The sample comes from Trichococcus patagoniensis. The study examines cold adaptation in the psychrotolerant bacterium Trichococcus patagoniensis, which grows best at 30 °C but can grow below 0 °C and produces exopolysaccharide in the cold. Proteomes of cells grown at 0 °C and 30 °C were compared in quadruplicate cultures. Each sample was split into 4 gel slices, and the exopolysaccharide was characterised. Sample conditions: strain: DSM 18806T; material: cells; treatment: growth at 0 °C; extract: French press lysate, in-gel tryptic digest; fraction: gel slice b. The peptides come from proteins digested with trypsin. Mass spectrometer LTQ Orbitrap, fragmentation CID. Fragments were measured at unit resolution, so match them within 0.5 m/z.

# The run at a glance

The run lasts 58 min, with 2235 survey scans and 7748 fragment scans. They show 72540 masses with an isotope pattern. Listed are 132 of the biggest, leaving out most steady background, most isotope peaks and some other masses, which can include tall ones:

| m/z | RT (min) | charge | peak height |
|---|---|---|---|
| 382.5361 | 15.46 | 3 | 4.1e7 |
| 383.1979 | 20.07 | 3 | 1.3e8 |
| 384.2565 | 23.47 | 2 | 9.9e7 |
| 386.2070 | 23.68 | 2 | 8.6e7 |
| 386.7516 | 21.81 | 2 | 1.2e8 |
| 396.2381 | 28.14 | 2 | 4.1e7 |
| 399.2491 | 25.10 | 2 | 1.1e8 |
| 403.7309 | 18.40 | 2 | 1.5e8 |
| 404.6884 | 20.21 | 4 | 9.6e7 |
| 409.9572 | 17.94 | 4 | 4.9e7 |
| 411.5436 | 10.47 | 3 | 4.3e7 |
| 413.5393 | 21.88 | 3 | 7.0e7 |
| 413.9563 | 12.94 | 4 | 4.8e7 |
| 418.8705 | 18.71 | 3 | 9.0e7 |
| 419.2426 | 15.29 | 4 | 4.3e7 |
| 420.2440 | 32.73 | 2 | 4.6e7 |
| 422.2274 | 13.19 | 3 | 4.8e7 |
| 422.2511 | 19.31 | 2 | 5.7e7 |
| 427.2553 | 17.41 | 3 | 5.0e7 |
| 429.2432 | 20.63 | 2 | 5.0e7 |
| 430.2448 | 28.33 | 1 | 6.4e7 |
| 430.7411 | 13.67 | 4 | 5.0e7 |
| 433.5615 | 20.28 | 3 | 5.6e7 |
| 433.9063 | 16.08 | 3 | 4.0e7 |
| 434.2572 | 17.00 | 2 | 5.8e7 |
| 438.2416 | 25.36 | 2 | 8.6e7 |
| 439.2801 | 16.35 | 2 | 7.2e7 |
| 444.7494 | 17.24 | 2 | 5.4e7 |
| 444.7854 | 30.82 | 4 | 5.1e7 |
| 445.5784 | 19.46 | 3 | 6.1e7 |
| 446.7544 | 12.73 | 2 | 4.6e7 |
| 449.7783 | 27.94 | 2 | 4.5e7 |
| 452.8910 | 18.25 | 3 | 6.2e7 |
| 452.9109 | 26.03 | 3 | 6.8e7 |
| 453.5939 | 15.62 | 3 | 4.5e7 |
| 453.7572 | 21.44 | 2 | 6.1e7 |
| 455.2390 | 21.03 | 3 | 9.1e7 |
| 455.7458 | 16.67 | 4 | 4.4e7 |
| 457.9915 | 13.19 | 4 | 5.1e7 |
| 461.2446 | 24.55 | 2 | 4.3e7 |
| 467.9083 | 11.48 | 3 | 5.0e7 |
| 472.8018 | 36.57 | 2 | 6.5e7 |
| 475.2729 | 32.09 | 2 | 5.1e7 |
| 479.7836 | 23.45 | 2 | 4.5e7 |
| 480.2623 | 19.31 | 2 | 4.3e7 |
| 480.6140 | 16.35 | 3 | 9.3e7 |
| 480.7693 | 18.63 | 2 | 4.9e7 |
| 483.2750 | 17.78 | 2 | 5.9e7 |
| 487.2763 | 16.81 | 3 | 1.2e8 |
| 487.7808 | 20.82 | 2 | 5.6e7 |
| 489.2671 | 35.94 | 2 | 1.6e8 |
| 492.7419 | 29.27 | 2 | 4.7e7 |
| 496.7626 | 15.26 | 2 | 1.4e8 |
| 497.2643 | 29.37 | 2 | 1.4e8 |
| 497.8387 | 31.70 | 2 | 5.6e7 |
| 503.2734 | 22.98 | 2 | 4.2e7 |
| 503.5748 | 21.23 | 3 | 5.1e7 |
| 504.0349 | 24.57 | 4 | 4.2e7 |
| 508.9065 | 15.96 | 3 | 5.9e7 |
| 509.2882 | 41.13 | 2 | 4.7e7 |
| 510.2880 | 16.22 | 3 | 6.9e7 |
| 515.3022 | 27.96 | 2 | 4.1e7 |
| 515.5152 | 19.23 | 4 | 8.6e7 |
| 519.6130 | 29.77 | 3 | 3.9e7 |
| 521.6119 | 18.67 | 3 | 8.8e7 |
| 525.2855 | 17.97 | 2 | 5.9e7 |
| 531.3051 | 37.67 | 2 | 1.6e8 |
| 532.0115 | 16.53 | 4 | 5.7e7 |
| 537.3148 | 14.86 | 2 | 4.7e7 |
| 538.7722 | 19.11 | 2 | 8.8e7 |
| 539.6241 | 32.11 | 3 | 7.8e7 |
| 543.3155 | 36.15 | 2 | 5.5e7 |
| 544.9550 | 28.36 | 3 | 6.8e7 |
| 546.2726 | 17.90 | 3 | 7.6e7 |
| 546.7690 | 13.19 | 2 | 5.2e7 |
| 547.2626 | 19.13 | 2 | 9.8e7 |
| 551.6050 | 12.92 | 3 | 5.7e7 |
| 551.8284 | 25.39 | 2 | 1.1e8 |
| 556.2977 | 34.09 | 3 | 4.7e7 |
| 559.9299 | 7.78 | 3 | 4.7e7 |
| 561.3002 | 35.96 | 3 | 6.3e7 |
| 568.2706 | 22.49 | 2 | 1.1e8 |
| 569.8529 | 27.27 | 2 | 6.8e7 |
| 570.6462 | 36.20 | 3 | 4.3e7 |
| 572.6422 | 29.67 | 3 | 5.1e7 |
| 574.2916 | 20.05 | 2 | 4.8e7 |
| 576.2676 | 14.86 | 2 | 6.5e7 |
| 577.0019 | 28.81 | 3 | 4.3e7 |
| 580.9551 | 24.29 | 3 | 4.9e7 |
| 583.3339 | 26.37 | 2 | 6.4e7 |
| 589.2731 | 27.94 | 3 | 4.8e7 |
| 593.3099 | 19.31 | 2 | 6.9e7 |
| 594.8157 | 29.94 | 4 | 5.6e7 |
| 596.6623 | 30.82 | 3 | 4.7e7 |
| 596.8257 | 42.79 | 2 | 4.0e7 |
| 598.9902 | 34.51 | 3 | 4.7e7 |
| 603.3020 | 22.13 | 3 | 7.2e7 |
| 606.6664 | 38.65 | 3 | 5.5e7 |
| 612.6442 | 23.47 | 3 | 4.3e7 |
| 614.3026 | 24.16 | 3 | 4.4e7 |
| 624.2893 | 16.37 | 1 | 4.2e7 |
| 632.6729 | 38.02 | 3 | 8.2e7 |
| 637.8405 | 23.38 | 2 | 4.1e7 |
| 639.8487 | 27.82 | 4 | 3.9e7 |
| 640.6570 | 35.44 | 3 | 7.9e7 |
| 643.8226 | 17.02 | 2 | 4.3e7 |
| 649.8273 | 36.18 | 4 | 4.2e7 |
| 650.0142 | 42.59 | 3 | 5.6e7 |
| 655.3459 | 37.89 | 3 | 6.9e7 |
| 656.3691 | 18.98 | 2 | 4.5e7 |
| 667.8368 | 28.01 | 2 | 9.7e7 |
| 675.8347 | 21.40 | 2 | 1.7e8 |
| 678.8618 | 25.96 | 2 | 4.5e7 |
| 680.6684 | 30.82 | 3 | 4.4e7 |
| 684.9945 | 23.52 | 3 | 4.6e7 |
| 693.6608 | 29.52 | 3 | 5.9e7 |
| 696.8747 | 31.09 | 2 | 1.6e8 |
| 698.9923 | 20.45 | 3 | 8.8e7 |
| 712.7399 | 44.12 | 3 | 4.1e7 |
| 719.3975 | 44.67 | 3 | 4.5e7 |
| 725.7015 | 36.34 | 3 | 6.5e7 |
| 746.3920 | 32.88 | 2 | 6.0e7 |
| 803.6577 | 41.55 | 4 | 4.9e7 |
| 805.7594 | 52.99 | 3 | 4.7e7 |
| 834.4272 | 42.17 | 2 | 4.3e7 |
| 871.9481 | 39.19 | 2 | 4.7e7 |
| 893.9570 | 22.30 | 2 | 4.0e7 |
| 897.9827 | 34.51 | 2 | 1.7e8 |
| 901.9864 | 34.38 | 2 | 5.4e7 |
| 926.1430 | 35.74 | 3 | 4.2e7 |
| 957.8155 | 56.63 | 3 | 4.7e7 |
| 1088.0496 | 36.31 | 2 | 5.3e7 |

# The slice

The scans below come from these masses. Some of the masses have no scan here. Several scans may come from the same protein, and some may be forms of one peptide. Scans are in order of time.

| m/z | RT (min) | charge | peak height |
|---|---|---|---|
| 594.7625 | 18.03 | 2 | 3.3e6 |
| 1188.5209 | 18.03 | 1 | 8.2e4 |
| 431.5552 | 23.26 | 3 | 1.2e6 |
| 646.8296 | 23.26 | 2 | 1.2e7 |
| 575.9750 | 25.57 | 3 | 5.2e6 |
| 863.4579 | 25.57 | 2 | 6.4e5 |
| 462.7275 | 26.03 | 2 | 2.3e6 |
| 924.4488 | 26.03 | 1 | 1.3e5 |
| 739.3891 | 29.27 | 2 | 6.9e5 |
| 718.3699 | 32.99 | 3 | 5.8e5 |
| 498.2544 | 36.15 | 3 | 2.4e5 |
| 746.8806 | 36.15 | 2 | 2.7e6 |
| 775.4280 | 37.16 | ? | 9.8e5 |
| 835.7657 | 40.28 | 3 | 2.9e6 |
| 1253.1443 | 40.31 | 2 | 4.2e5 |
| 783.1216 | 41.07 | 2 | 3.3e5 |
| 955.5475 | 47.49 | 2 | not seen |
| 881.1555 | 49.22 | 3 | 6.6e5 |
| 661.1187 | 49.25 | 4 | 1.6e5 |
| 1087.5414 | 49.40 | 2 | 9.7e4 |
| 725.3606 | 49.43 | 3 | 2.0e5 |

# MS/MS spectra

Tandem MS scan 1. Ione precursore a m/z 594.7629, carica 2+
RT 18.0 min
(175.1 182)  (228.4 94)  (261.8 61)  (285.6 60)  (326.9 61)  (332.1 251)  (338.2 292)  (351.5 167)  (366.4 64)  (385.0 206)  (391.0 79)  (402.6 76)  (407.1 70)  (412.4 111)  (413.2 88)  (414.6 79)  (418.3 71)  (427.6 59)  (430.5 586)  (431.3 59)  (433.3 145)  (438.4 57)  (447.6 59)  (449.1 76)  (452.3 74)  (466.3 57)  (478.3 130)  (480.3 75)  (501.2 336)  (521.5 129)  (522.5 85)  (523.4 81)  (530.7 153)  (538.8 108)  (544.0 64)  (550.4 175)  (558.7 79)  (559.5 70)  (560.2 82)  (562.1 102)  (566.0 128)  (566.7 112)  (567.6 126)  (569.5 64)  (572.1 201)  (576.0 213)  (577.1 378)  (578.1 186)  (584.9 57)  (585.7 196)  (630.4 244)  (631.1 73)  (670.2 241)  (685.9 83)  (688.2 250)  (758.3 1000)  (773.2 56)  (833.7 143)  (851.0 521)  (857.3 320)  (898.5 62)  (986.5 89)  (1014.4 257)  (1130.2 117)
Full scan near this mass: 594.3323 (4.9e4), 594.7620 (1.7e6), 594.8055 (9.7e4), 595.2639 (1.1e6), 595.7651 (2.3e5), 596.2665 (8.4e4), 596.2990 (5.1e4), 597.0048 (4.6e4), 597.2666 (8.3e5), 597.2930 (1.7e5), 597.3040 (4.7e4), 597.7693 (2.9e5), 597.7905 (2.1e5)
Ion assignments: 338.2 is y2, 501.2 is y3, 630.4 is y4, 758.3 is y5, 857.3 is y6, 986.5 is y7, 332.1 is b3, 431.3 is b4, 688.2 is b6, 1014.4 is b8, 413.2 is b4-H2O, 670.2 is b6-H2O, 175.1 is y1 or a2, 585.7 is parent-H2O^2+
First choice: SDEVQEYYR
Certainty: 0.99
Other candidates: none in contention
From: Alpha-1,4 glucan phosphorylase (C8U37_105122, A0A2T5IN29)

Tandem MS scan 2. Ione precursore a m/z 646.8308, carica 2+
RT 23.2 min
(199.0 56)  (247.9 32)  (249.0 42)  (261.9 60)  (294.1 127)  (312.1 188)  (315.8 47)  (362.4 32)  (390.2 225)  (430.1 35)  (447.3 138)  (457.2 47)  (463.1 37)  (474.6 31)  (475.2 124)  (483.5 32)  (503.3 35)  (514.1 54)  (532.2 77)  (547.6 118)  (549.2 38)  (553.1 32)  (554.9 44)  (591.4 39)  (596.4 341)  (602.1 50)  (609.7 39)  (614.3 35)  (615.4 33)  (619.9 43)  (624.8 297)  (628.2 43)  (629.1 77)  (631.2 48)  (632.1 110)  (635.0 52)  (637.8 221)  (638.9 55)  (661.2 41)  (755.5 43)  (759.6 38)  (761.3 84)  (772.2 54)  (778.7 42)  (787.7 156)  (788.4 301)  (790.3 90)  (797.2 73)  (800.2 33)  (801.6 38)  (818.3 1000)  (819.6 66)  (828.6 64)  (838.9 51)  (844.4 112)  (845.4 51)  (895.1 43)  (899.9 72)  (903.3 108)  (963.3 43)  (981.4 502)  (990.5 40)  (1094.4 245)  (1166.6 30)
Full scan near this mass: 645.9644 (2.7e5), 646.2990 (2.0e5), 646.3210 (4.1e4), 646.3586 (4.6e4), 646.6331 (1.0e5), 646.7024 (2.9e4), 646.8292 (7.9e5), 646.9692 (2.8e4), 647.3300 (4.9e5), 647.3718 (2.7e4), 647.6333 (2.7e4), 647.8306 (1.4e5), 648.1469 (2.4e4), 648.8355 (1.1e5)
Ion assignments: 390.2 is y3, 503.3 is y4, 632.1 is y5, 761.3 is y6, 818.3 is y7, 981.4 is y8, 1094.4 is y9, 547.6 is y9^2+, 596.4 is y10^2+, 199.0 is b2, 312.1 is b3, 475.2 is b4, 532.2 is b5, 661.2 is b6, 790.3 is b7, 903.3 is b8, 990.5 is b9, 614.3 is y5-H2O, 800.2 is y7-H2O, 963.3 is y8-H2O, 294.1 is b3-H2O, 457.2 is b4-H2O, 514.1 is b5-H2O, 772.2 is b7-H2O, 447.3 is a4, 637.8 is parent-H2O^2+
First choice: TPLYGEELSQR
Certainty: 0.99
Other candidates: none in contention
From: Alpha-1,4 glucan phosphorylase (C8U37_105122, A0A2T5IN29)

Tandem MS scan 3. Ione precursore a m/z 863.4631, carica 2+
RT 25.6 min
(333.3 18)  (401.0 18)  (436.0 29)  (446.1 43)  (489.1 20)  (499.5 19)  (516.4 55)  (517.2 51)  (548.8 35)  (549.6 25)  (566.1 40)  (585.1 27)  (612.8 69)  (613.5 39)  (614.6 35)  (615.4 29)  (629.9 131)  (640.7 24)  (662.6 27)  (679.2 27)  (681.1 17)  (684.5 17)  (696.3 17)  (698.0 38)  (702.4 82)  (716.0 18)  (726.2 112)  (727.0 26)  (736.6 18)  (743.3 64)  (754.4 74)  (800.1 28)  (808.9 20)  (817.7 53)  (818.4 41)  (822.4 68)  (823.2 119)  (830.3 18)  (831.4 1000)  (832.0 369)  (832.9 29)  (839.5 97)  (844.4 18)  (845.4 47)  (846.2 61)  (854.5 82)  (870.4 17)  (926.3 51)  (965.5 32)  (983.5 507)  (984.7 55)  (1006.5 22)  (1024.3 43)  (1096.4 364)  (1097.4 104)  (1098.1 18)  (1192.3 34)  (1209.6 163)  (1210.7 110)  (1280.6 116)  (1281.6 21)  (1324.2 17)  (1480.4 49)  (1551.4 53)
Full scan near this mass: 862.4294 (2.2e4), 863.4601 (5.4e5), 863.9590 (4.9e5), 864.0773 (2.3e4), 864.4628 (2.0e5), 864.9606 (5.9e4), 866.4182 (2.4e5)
Ion assignments: 516.4 is y5, 702.4 is y7, 839.5 is y8, 926.3 is y9, 983.5 is y10, 1096.4 is y11, 548.8 is y11^2+, 1209.6 is y12, 1280.6 is y13, 754.4 is y15^2+, 446.1 is b4, 629.9 is b6, 743.3 is b7, 800.1 is b8, 1024.3 is b10, 822.4 is y8-NH3, 965.5 is y10-H2O, 726.2 is b7-NH3, 870.4 is b9-NH3, 1006.5 is b10-H2O, 489.1 is a5, 854.5 is parent-H2O^2+, 1097.4 is y11 13C, 1281.6 is y13 13C
First choice: M(+15.99)ANLAIIGSHSVNGVAR
Certainty: 0.99
Other candidates: none in contention
From: Alpha-1,4 glucan phosphorylase (C8U37_105122, A0A2T5IN29)

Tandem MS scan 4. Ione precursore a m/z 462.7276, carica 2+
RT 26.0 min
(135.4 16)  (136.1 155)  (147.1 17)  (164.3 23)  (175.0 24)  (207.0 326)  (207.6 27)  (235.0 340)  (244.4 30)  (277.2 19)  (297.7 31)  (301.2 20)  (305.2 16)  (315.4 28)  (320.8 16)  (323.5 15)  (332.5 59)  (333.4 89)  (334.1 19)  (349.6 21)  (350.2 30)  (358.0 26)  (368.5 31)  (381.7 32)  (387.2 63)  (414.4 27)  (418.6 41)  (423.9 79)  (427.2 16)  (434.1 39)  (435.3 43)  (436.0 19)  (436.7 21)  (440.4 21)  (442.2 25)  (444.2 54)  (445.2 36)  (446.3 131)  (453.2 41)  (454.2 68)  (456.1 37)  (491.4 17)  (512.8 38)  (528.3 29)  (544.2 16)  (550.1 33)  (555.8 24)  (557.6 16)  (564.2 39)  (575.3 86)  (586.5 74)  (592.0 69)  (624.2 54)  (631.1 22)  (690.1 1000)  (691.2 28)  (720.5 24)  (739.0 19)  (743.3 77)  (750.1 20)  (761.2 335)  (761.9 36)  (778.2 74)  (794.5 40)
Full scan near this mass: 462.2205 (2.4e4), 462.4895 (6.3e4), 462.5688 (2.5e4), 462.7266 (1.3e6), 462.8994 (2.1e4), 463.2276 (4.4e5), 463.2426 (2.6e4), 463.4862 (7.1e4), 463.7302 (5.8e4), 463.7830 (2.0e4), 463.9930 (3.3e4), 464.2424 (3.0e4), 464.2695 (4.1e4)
Ion assignments: 333.4 is y2, 446.3 is y3, 575.3 is y4, 690.1 is y5, 761.2 is y6, 235.0 is b2, 592.0 is b5, 778.2 is b6, 743.3 is y6-H2O, 207.0 is a2, 691.2 is y5 13C
First choice: YADEIWK
Certainty: 0.99
Other candidates: none in contention
From: Alpha-1,4 glucan phosphorylase (C8U37_105122, A0A2T5IN29)

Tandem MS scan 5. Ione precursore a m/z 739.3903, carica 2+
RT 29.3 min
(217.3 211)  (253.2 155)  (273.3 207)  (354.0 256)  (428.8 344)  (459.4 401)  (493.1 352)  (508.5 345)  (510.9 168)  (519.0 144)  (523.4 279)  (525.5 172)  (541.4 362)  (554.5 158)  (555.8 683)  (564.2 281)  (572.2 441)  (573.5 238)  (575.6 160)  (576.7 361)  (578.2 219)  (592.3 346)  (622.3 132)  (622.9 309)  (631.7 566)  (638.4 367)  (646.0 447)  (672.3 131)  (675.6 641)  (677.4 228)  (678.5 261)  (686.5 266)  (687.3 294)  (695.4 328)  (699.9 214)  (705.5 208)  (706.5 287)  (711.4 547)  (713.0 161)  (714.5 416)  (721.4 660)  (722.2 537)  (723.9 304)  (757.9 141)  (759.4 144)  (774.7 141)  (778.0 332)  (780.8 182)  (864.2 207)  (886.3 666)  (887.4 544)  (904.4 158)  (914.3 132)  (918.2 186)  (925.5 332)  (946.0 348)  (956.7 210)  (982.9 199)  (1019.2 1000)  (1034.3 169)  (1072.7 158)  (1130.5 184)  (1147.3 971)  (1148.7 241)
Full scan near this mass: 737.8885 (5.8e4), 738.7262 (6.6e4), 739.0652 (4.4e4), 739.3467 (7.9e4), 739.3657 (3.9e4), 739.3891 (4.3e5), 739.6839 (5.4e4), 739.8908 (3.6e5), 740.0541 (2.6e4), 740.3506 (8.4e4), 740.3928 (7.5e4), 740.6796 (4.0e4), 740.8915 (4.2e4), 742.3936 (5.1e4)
Against scan 4, this peptide measures about 553.33 Da heavier. The peaks in common include that scan's b5 and b6. Moved by the same mass: scan 4's y2 to 886.3 (y7 here).
Ion assignments: 572.2 is y5, 886.3 is y7, 622.3 is y10^2+, 592.3 is b5, 778.0 is b6, 1019.2 is b8, 1147.3 is b9, 1130.5 is b9-NH3, 564.2 is a5
First choice: YADEIWKIKPQS
Certainty: 0.99
Other candidates: none in contention
From: Alpha-1,4 glucan phosphorylase (C8U37_105122, A0A2T5IN29)

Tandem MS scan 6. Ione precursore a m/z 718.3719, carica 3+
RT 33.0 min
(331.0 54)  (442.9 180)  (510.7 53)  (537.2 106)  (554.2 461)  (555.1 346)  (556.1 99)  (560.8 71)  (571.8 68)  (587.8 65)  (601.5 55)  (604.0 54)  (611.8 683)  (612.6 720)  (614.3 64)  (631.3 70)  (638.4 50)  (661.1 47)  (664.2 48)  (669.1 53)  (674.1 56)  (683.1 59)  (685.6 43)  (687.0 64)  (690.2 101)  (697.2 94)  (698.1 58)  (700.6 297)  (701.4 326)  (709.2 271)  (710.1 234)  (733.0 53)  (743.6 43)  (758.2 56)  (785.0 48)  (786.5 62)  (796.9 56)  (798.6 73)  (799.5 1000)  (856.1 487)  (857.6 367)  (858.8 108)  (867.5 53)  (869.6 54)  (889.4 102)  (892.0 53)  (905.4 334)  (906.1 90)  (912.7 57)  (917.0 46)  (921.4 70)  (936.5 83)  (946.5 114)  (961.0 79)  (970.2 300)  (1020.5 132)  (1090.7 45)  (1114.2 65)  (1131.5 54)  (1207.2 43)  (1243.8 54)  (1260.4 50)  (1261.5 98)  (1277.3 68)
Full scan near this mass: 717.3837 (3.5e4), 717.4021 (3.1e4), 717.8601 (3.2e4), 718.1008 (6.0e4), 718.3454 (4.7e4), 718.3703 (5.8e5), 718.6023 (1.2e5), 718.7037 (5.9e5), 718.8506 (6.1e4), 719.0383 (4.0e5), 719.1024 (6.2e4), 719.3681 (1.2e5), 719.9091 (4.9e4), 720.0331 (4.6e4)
Ion assignments: 614.3 is y5, 906.1 is y7, 510.7 is y8^2+, 554.2 is y9^2+, 611.8 is y10^2+, 669.1 is y11^2+, 799.5 is y13^2+, 856.1 is y14^2+, 905.4 is y15^2+, 970.2 is y16^2+, 442.9 is b4, 798.6 is b14^2+, 889.4 is y7-NH3, 697.2 is b12-H2O^2+ or b12-NH3^2+, 709.2 is y12-NH3^2+ or y12-H2O^2+, 1020.5 is y17^2+ or y8
First choice: ITEVLYPDDSNYEGRLLR
Certainty: 0.99
Other candidates: none in contention
From: Alpha-1,4 glucan phosphorylase (C8U37_105122, A0A2T5IN29)

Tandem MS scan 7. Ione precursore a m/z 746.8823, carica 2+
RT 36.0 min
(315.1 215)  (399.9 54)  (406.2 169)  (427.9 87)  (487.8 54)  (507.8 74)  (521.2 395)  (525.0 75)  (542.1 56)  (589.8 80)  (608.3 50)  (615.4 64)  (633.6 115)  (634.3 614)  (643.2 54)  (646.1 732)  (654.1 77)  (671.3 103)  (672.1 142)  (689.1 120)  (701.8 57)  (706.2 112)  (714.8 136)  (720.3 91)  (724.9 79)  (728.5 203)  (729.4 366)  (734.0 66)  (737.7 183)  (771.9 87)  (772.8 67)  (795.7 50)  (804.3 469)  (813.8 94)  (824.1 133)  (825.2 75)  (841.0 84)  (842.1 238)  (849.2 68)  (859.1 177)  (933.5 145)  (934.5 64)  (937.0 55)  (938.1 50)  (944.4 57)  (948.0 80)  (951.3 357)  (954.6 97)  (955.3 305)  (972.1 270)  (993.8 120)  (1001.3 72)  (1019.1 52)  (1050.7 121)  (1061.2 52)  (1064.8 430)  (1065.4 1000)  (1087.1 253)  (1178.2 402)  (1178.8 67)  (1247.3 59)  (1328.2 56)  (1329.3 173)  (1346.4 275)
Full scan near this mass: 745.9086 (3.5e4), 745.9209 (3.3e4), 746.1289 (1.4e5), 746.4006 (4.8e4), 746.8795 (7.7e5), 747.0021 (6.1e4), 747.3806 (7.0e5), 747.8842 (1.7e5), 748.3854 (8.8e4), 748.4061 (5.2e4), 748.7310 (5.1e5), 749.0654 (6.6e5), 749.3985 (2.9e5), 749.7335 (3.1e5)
Ion assignments: 406.2 is y3, 521.2 is y4, 634.3 is y5, 804.3 is y7, 951.3 is y8, 1065.4 is y9, 1178.2 is y10, 589.8 is y10^2+, 646.1 is y11^2+, 315.1 is b3, 427.9 is b4, 542.1 is b5, 689.1 is b6, 859.1 is b8, 972.1 is b9, 1247.3 is b11, 1346.4 is b12, 671.3 is b6-H2O, 672.1 is b6-NH3, 955.3 is b9-NH3, 944.4 is a9, 737.7 is parent-H2O^2+
First choice: SNLLNM(+15.99)GILDC(+57.02)VK
Certainty: 0.99
Other candidates: none in contention
From: Alpha-1,4 glucan phosphorylase (C8U37_105122, A0A2T5IN29)

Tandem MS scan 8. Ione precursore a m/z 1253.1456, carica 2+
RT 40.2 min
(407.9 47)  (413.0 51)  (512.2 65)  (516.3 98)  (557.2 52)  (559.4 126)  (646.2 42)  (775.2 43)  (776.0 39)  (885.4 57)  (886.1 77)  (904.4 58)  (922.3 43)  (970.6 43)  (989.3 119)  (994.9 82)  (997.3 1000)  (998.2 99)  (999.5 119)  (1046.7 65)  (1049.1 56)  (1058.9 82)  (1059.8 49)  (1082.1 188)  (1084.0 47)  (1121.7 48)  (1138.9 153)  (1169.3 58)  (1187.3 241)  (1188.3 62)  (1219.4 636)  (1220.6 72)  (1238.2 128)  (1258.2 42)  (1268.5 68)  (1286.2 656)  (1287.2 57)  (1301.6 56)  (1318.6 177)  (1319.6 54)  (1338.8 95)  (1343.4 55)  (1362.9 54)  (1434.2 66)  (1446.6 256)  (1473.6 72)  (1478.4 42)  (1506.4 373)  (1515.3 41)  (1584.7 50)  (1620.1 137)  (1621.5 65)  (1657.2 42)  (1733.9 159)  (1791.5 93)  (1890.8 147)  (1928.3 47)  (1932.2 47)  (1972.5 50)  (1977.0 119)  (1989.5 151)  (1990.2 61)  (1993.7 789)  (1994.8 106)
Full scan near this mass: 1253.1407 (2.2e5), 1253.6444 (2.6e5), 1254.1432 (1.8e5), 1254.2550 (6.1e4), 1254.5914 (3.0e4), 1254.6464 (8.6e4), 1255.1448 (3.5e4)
Ion assignments: 516.3 is y4, 885.4 is y8, 999.5 is y9, 1219.4 is y11, 1318.6 is y12, 1446.6 is y13, 1733.9 is y16, 1993.7 is y18, 997.3 is y18^2+, 1138.9 is y21^2+, 413.0 is b4, 512.2 is b5, 1187.3 is b11, 1286.2 is b12, 1343.4 is b13, 1506.4 is b14, 1791.5 is b17, 1890.8 is b18, 1989.5 is b19, 1169.3 is b11-H2O, 1268.5 is b12-H2O, 1188.3 is b11 13C, 1287.2 is b12 13C, 1319.6 is y12 13C, 1994.8 is y18 13C
First choice: DILAVPYDTAQVGYNNGVVNNLR
Certainty: 0.99
Other candidates: none in contention
From: Alpha-1,4 glucan phosphorylase (C8U37_105122, A0A2T5IN29)

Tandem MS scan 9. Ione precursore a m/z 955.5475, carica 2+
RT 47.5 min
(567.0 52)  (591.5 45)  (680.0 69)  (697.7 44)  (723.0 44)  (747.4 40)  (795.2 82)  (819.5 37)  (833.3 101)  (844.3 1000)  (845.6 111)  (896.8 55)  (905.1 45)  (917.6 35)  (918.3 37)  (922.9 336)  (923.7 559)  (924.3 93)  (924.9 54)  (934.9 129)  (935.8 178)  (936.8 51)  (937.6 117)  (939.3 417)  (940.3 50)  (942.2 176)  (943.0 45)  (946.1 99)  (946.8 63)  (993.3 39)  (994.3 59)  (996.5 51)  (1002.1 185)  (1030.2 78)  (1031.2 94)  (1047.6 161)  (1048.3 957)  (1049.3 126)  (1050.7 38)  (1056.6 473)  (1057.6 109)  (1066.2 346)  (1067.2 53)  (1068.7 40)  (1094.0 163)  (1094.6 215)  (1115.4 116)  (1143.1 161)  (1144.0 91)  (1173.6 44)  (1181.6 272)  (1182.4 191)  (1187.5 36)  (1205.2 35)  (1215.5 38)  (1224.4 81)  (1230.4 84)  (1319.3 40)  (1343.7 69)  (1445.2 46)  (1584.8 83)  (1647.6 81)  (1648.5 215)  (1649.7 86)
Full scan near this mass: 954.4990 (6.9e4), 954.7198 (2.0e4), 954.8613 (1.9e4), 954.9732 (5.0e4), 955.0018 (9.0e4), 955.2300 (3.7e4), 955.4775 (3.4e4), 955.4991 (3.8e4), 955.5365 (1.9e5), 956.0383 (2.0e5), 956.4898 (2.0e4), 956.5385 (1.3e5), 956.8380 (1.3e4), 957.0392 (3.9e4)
Ion assignments: 747.4 is y7, 844.3 is y8, 1115.4 is y11, 1230.4 is y12, 1343.7 is y13, 795.2 is b7, 833.3 is y16-H2O^2+
First choice: ILNLLIDGTIPGVETEGR
Certainty: 0.90
Other candidates: none in contention
From: Alpha-1,4 glucan phosphorylase (C8U37_105122, A0A2T5IN29)

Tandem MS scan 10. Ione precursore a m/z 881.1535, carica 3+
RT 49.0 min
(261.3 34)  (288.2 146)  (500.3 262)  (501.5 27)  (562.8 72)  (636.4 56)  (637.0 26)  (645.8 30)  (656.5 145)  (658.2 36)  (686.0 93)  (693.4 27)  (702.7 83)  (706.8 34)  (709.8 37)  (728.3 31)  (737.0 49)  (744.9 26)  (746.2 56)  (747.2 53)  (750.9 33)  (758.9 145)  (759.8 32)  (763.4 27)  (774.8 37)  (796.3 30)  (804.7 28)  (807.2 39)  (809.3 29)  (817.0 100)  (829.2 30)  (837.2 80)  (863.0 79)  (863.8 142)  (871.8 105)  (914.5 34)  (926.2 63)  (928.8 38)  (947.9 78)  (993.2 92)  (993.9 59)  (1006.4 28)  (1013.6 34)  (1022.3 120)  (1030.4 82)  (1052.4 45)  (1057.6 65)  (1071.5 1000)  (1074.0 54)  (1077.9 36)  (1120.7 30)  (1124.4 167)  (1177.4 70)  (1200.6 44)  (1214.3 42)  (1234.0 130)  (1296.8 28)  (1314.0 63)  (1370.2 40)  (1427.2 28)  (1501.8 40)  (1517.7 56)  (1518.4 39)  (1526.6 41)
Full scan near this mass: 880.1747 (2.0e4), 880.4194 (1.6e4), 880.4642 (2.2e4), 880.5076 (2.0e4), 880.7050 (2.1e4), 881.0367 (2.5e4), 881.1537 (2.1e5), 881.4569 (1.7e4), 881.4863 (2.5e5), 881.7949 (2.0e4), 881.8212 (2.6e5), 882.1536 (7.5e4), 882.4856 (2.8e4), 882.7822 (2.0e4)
Ion assignments: 288.2 is y2, 500.3 is y4, 656.5 is y6, 914.5 is y8, 1124.4 is y10, 562.8 is y10^2+, 636.4 is y11^2+, 686.0 is b14^2+, 1517.7 is b15, 993.9 is b19^2+, 1022.3 is b20^2+, 1071.5 is b21^2+, 1234.0 is b24^2+, 1296.8 is b13-NH3, 501.5 is y4 13C
First choice: GHIVQVIGPVVDVGFPLEEGVPDIR
Certainty: 0.99
Other candidates: none in contention
From: ATP synthase subunit beta (atpD, A0A2T5IN88)

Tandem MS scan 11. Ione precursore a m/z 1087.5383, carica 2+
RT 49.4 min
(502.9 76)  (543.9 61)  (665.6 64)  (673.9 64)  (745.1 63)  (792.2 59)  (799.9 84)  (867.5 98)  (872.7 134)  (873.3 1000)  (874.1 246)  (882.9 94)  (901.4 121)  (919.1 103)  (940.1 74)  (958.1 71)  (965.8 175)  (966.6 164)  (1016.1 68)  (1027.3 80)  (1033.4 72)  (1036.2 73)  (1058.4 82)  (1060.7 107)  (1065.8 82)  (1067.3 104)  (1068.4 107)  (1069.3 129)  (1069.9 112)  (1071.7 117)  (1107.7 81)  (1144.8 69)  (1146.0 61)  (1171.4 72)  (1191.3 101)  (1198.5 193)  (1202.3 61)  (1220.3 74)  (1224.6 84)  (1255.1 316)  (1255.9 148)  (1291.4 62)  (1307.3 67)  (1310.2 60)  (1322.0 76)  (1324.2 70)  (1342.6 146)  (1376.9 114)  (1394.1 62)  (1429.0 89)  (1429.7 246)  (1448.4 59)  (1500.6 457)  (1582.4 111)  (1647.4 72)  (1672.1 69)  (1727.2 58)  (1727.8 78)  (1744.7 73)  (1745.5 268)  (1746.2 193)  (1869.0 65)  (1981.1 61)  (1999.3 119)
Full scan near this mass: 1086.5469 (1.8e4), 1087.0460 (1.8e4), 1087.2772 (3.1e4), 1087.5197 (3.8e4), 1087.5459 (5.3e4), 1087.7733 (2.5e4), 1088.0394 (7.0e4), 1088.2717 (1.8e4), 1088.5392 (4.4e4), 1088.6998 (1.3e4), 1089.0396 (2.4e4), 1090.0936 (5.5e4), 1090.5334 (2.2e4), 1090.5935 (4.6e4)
Ion assignments: 867.5 is y7, 1198.5 is y10, 1342.6 is y12, 1429.7 is y13, 1500.6 is y14, 1727.8 is y16, 745.1 is b7, 919.1 is b9, 1220.3 is b12, 1307.3 is b13, 901.4 is b9-H2O, 1202.3 is b12-H2O
First choice: MALMNIASSGPFSSDYTILR
Certainty: 0.90
Other candidates: none in contention
From: Alpha-1,4 glucan phosphorylase (C8U37_105122, A0A2T5IN29)

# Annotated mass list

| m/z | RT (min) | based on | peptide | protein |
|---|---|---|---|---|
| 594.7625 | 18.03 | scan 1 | SDEVQEYYR | Alpha-1,4 glucan phosphorylase (A0A2T5IN29) |
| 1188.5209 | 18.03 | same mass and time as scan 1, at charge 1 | SDEVQEYYR | Alpha-1,4 glucan phosphorylase (A0A2T5IN29) |
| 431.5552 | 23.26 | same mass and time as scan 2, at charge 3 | TPLYGEELSQR | Alpha-1,4 glucan phosphorylase (A0A2T5IN29) |
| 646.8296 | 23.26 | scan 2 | TPLYGEELSQR | Alpha-1,4 glucan phosphorylase (A0A2T5IN29) |
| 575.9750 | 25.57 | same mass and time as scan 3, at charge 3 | M(+15.99)ANLAIIGSHSVNGVAR | Alpha-1,4 glucan phosphorylase (A0A2T5IN29) |
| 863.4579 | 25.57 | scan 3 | M(+15.99)ANLAIIGSHSVNGVAR | Alpha-1,4 glucan phosphorylase (A0A2T5IN29) |
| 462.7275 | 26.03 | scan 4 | YADEIWK | Alpha-1,4 glucan phosphorylase (A0A2T5IN29) |
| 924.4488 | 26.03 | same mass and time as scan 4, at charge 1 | YADEIWK | Alpha-1,4 glucan phosphorylase (A0A2T5IN29) |
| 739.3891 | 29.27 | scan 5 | YADEIWKIKPQS | Alpha-1,4 glucan phosphorylase (A0A2T5IN29) |
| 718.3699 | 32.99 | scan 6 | ITEVLYPDDSNYEGRLLR | Alpha-1,4 glucan phosphorylase (A0A2T5IN29) |
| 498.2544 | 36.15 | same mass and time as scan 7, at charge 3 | SNLLNM(+15.99)GILDC(+57.02)VK | Alpha-1,4 glucan phosphorylase (A0A2T5IN29) |
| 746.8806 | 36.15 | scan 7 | SNLLNM(+15.99)GILDC(+57.02)VK | Alpha-1,4 glucan phosphorylase (A0A2T5IN29) |
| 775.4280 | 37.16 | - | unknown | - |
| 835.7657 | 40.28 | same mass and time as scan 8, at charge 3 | DILAVPYDTAQVGYNNGVVNNLR | Alpha-1,4 glucan phosphorylase (A0A2T5IN29) |
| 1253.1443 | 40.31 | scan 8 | DILAVPYDTAQVGYNNGVVNNLR | Alpha-1,4 glucan phosphorylase (A0A2T5IN29) |
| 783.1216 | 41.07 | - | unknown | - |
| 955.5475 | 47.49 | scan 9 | ILNLLIDGTIPGVETEGR | Alpha-1,4 glucan phosphorylase (A0A2T5IN29) |
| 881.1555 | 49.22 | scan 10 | GHIVQVIGPVVDVGFPLEEGVPDIR | atpD |
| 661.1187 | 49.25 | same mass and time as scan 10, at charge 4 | GHIVQVIGPVVDVGFPLEEGVPDIR | atpD |
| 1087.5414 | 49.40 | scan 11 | MALMNIASSGPFSSDYTILR | Alpha-1,4 glucan phosphorylase (A0A2T5IN29) |
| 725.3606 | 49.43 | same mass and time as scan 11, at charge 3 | MALMNIASSGPFSSDYTILR | Alpha-1,4 glucan phosphorylase (A0A2T5IN29) |

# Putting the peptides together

- Scans 1, 2, 3, 4, 5, 6, 7, 8, 9 and 11: 10 peptides of Alpha-1,4 glucan phosphorylase (C8U37_105122, A0A2T5IN29). These scans cover residues 78-90, 207-229, 255-272, 387-397, 408-424, 682-690, 709-726 and 768-799 of its 799 residues.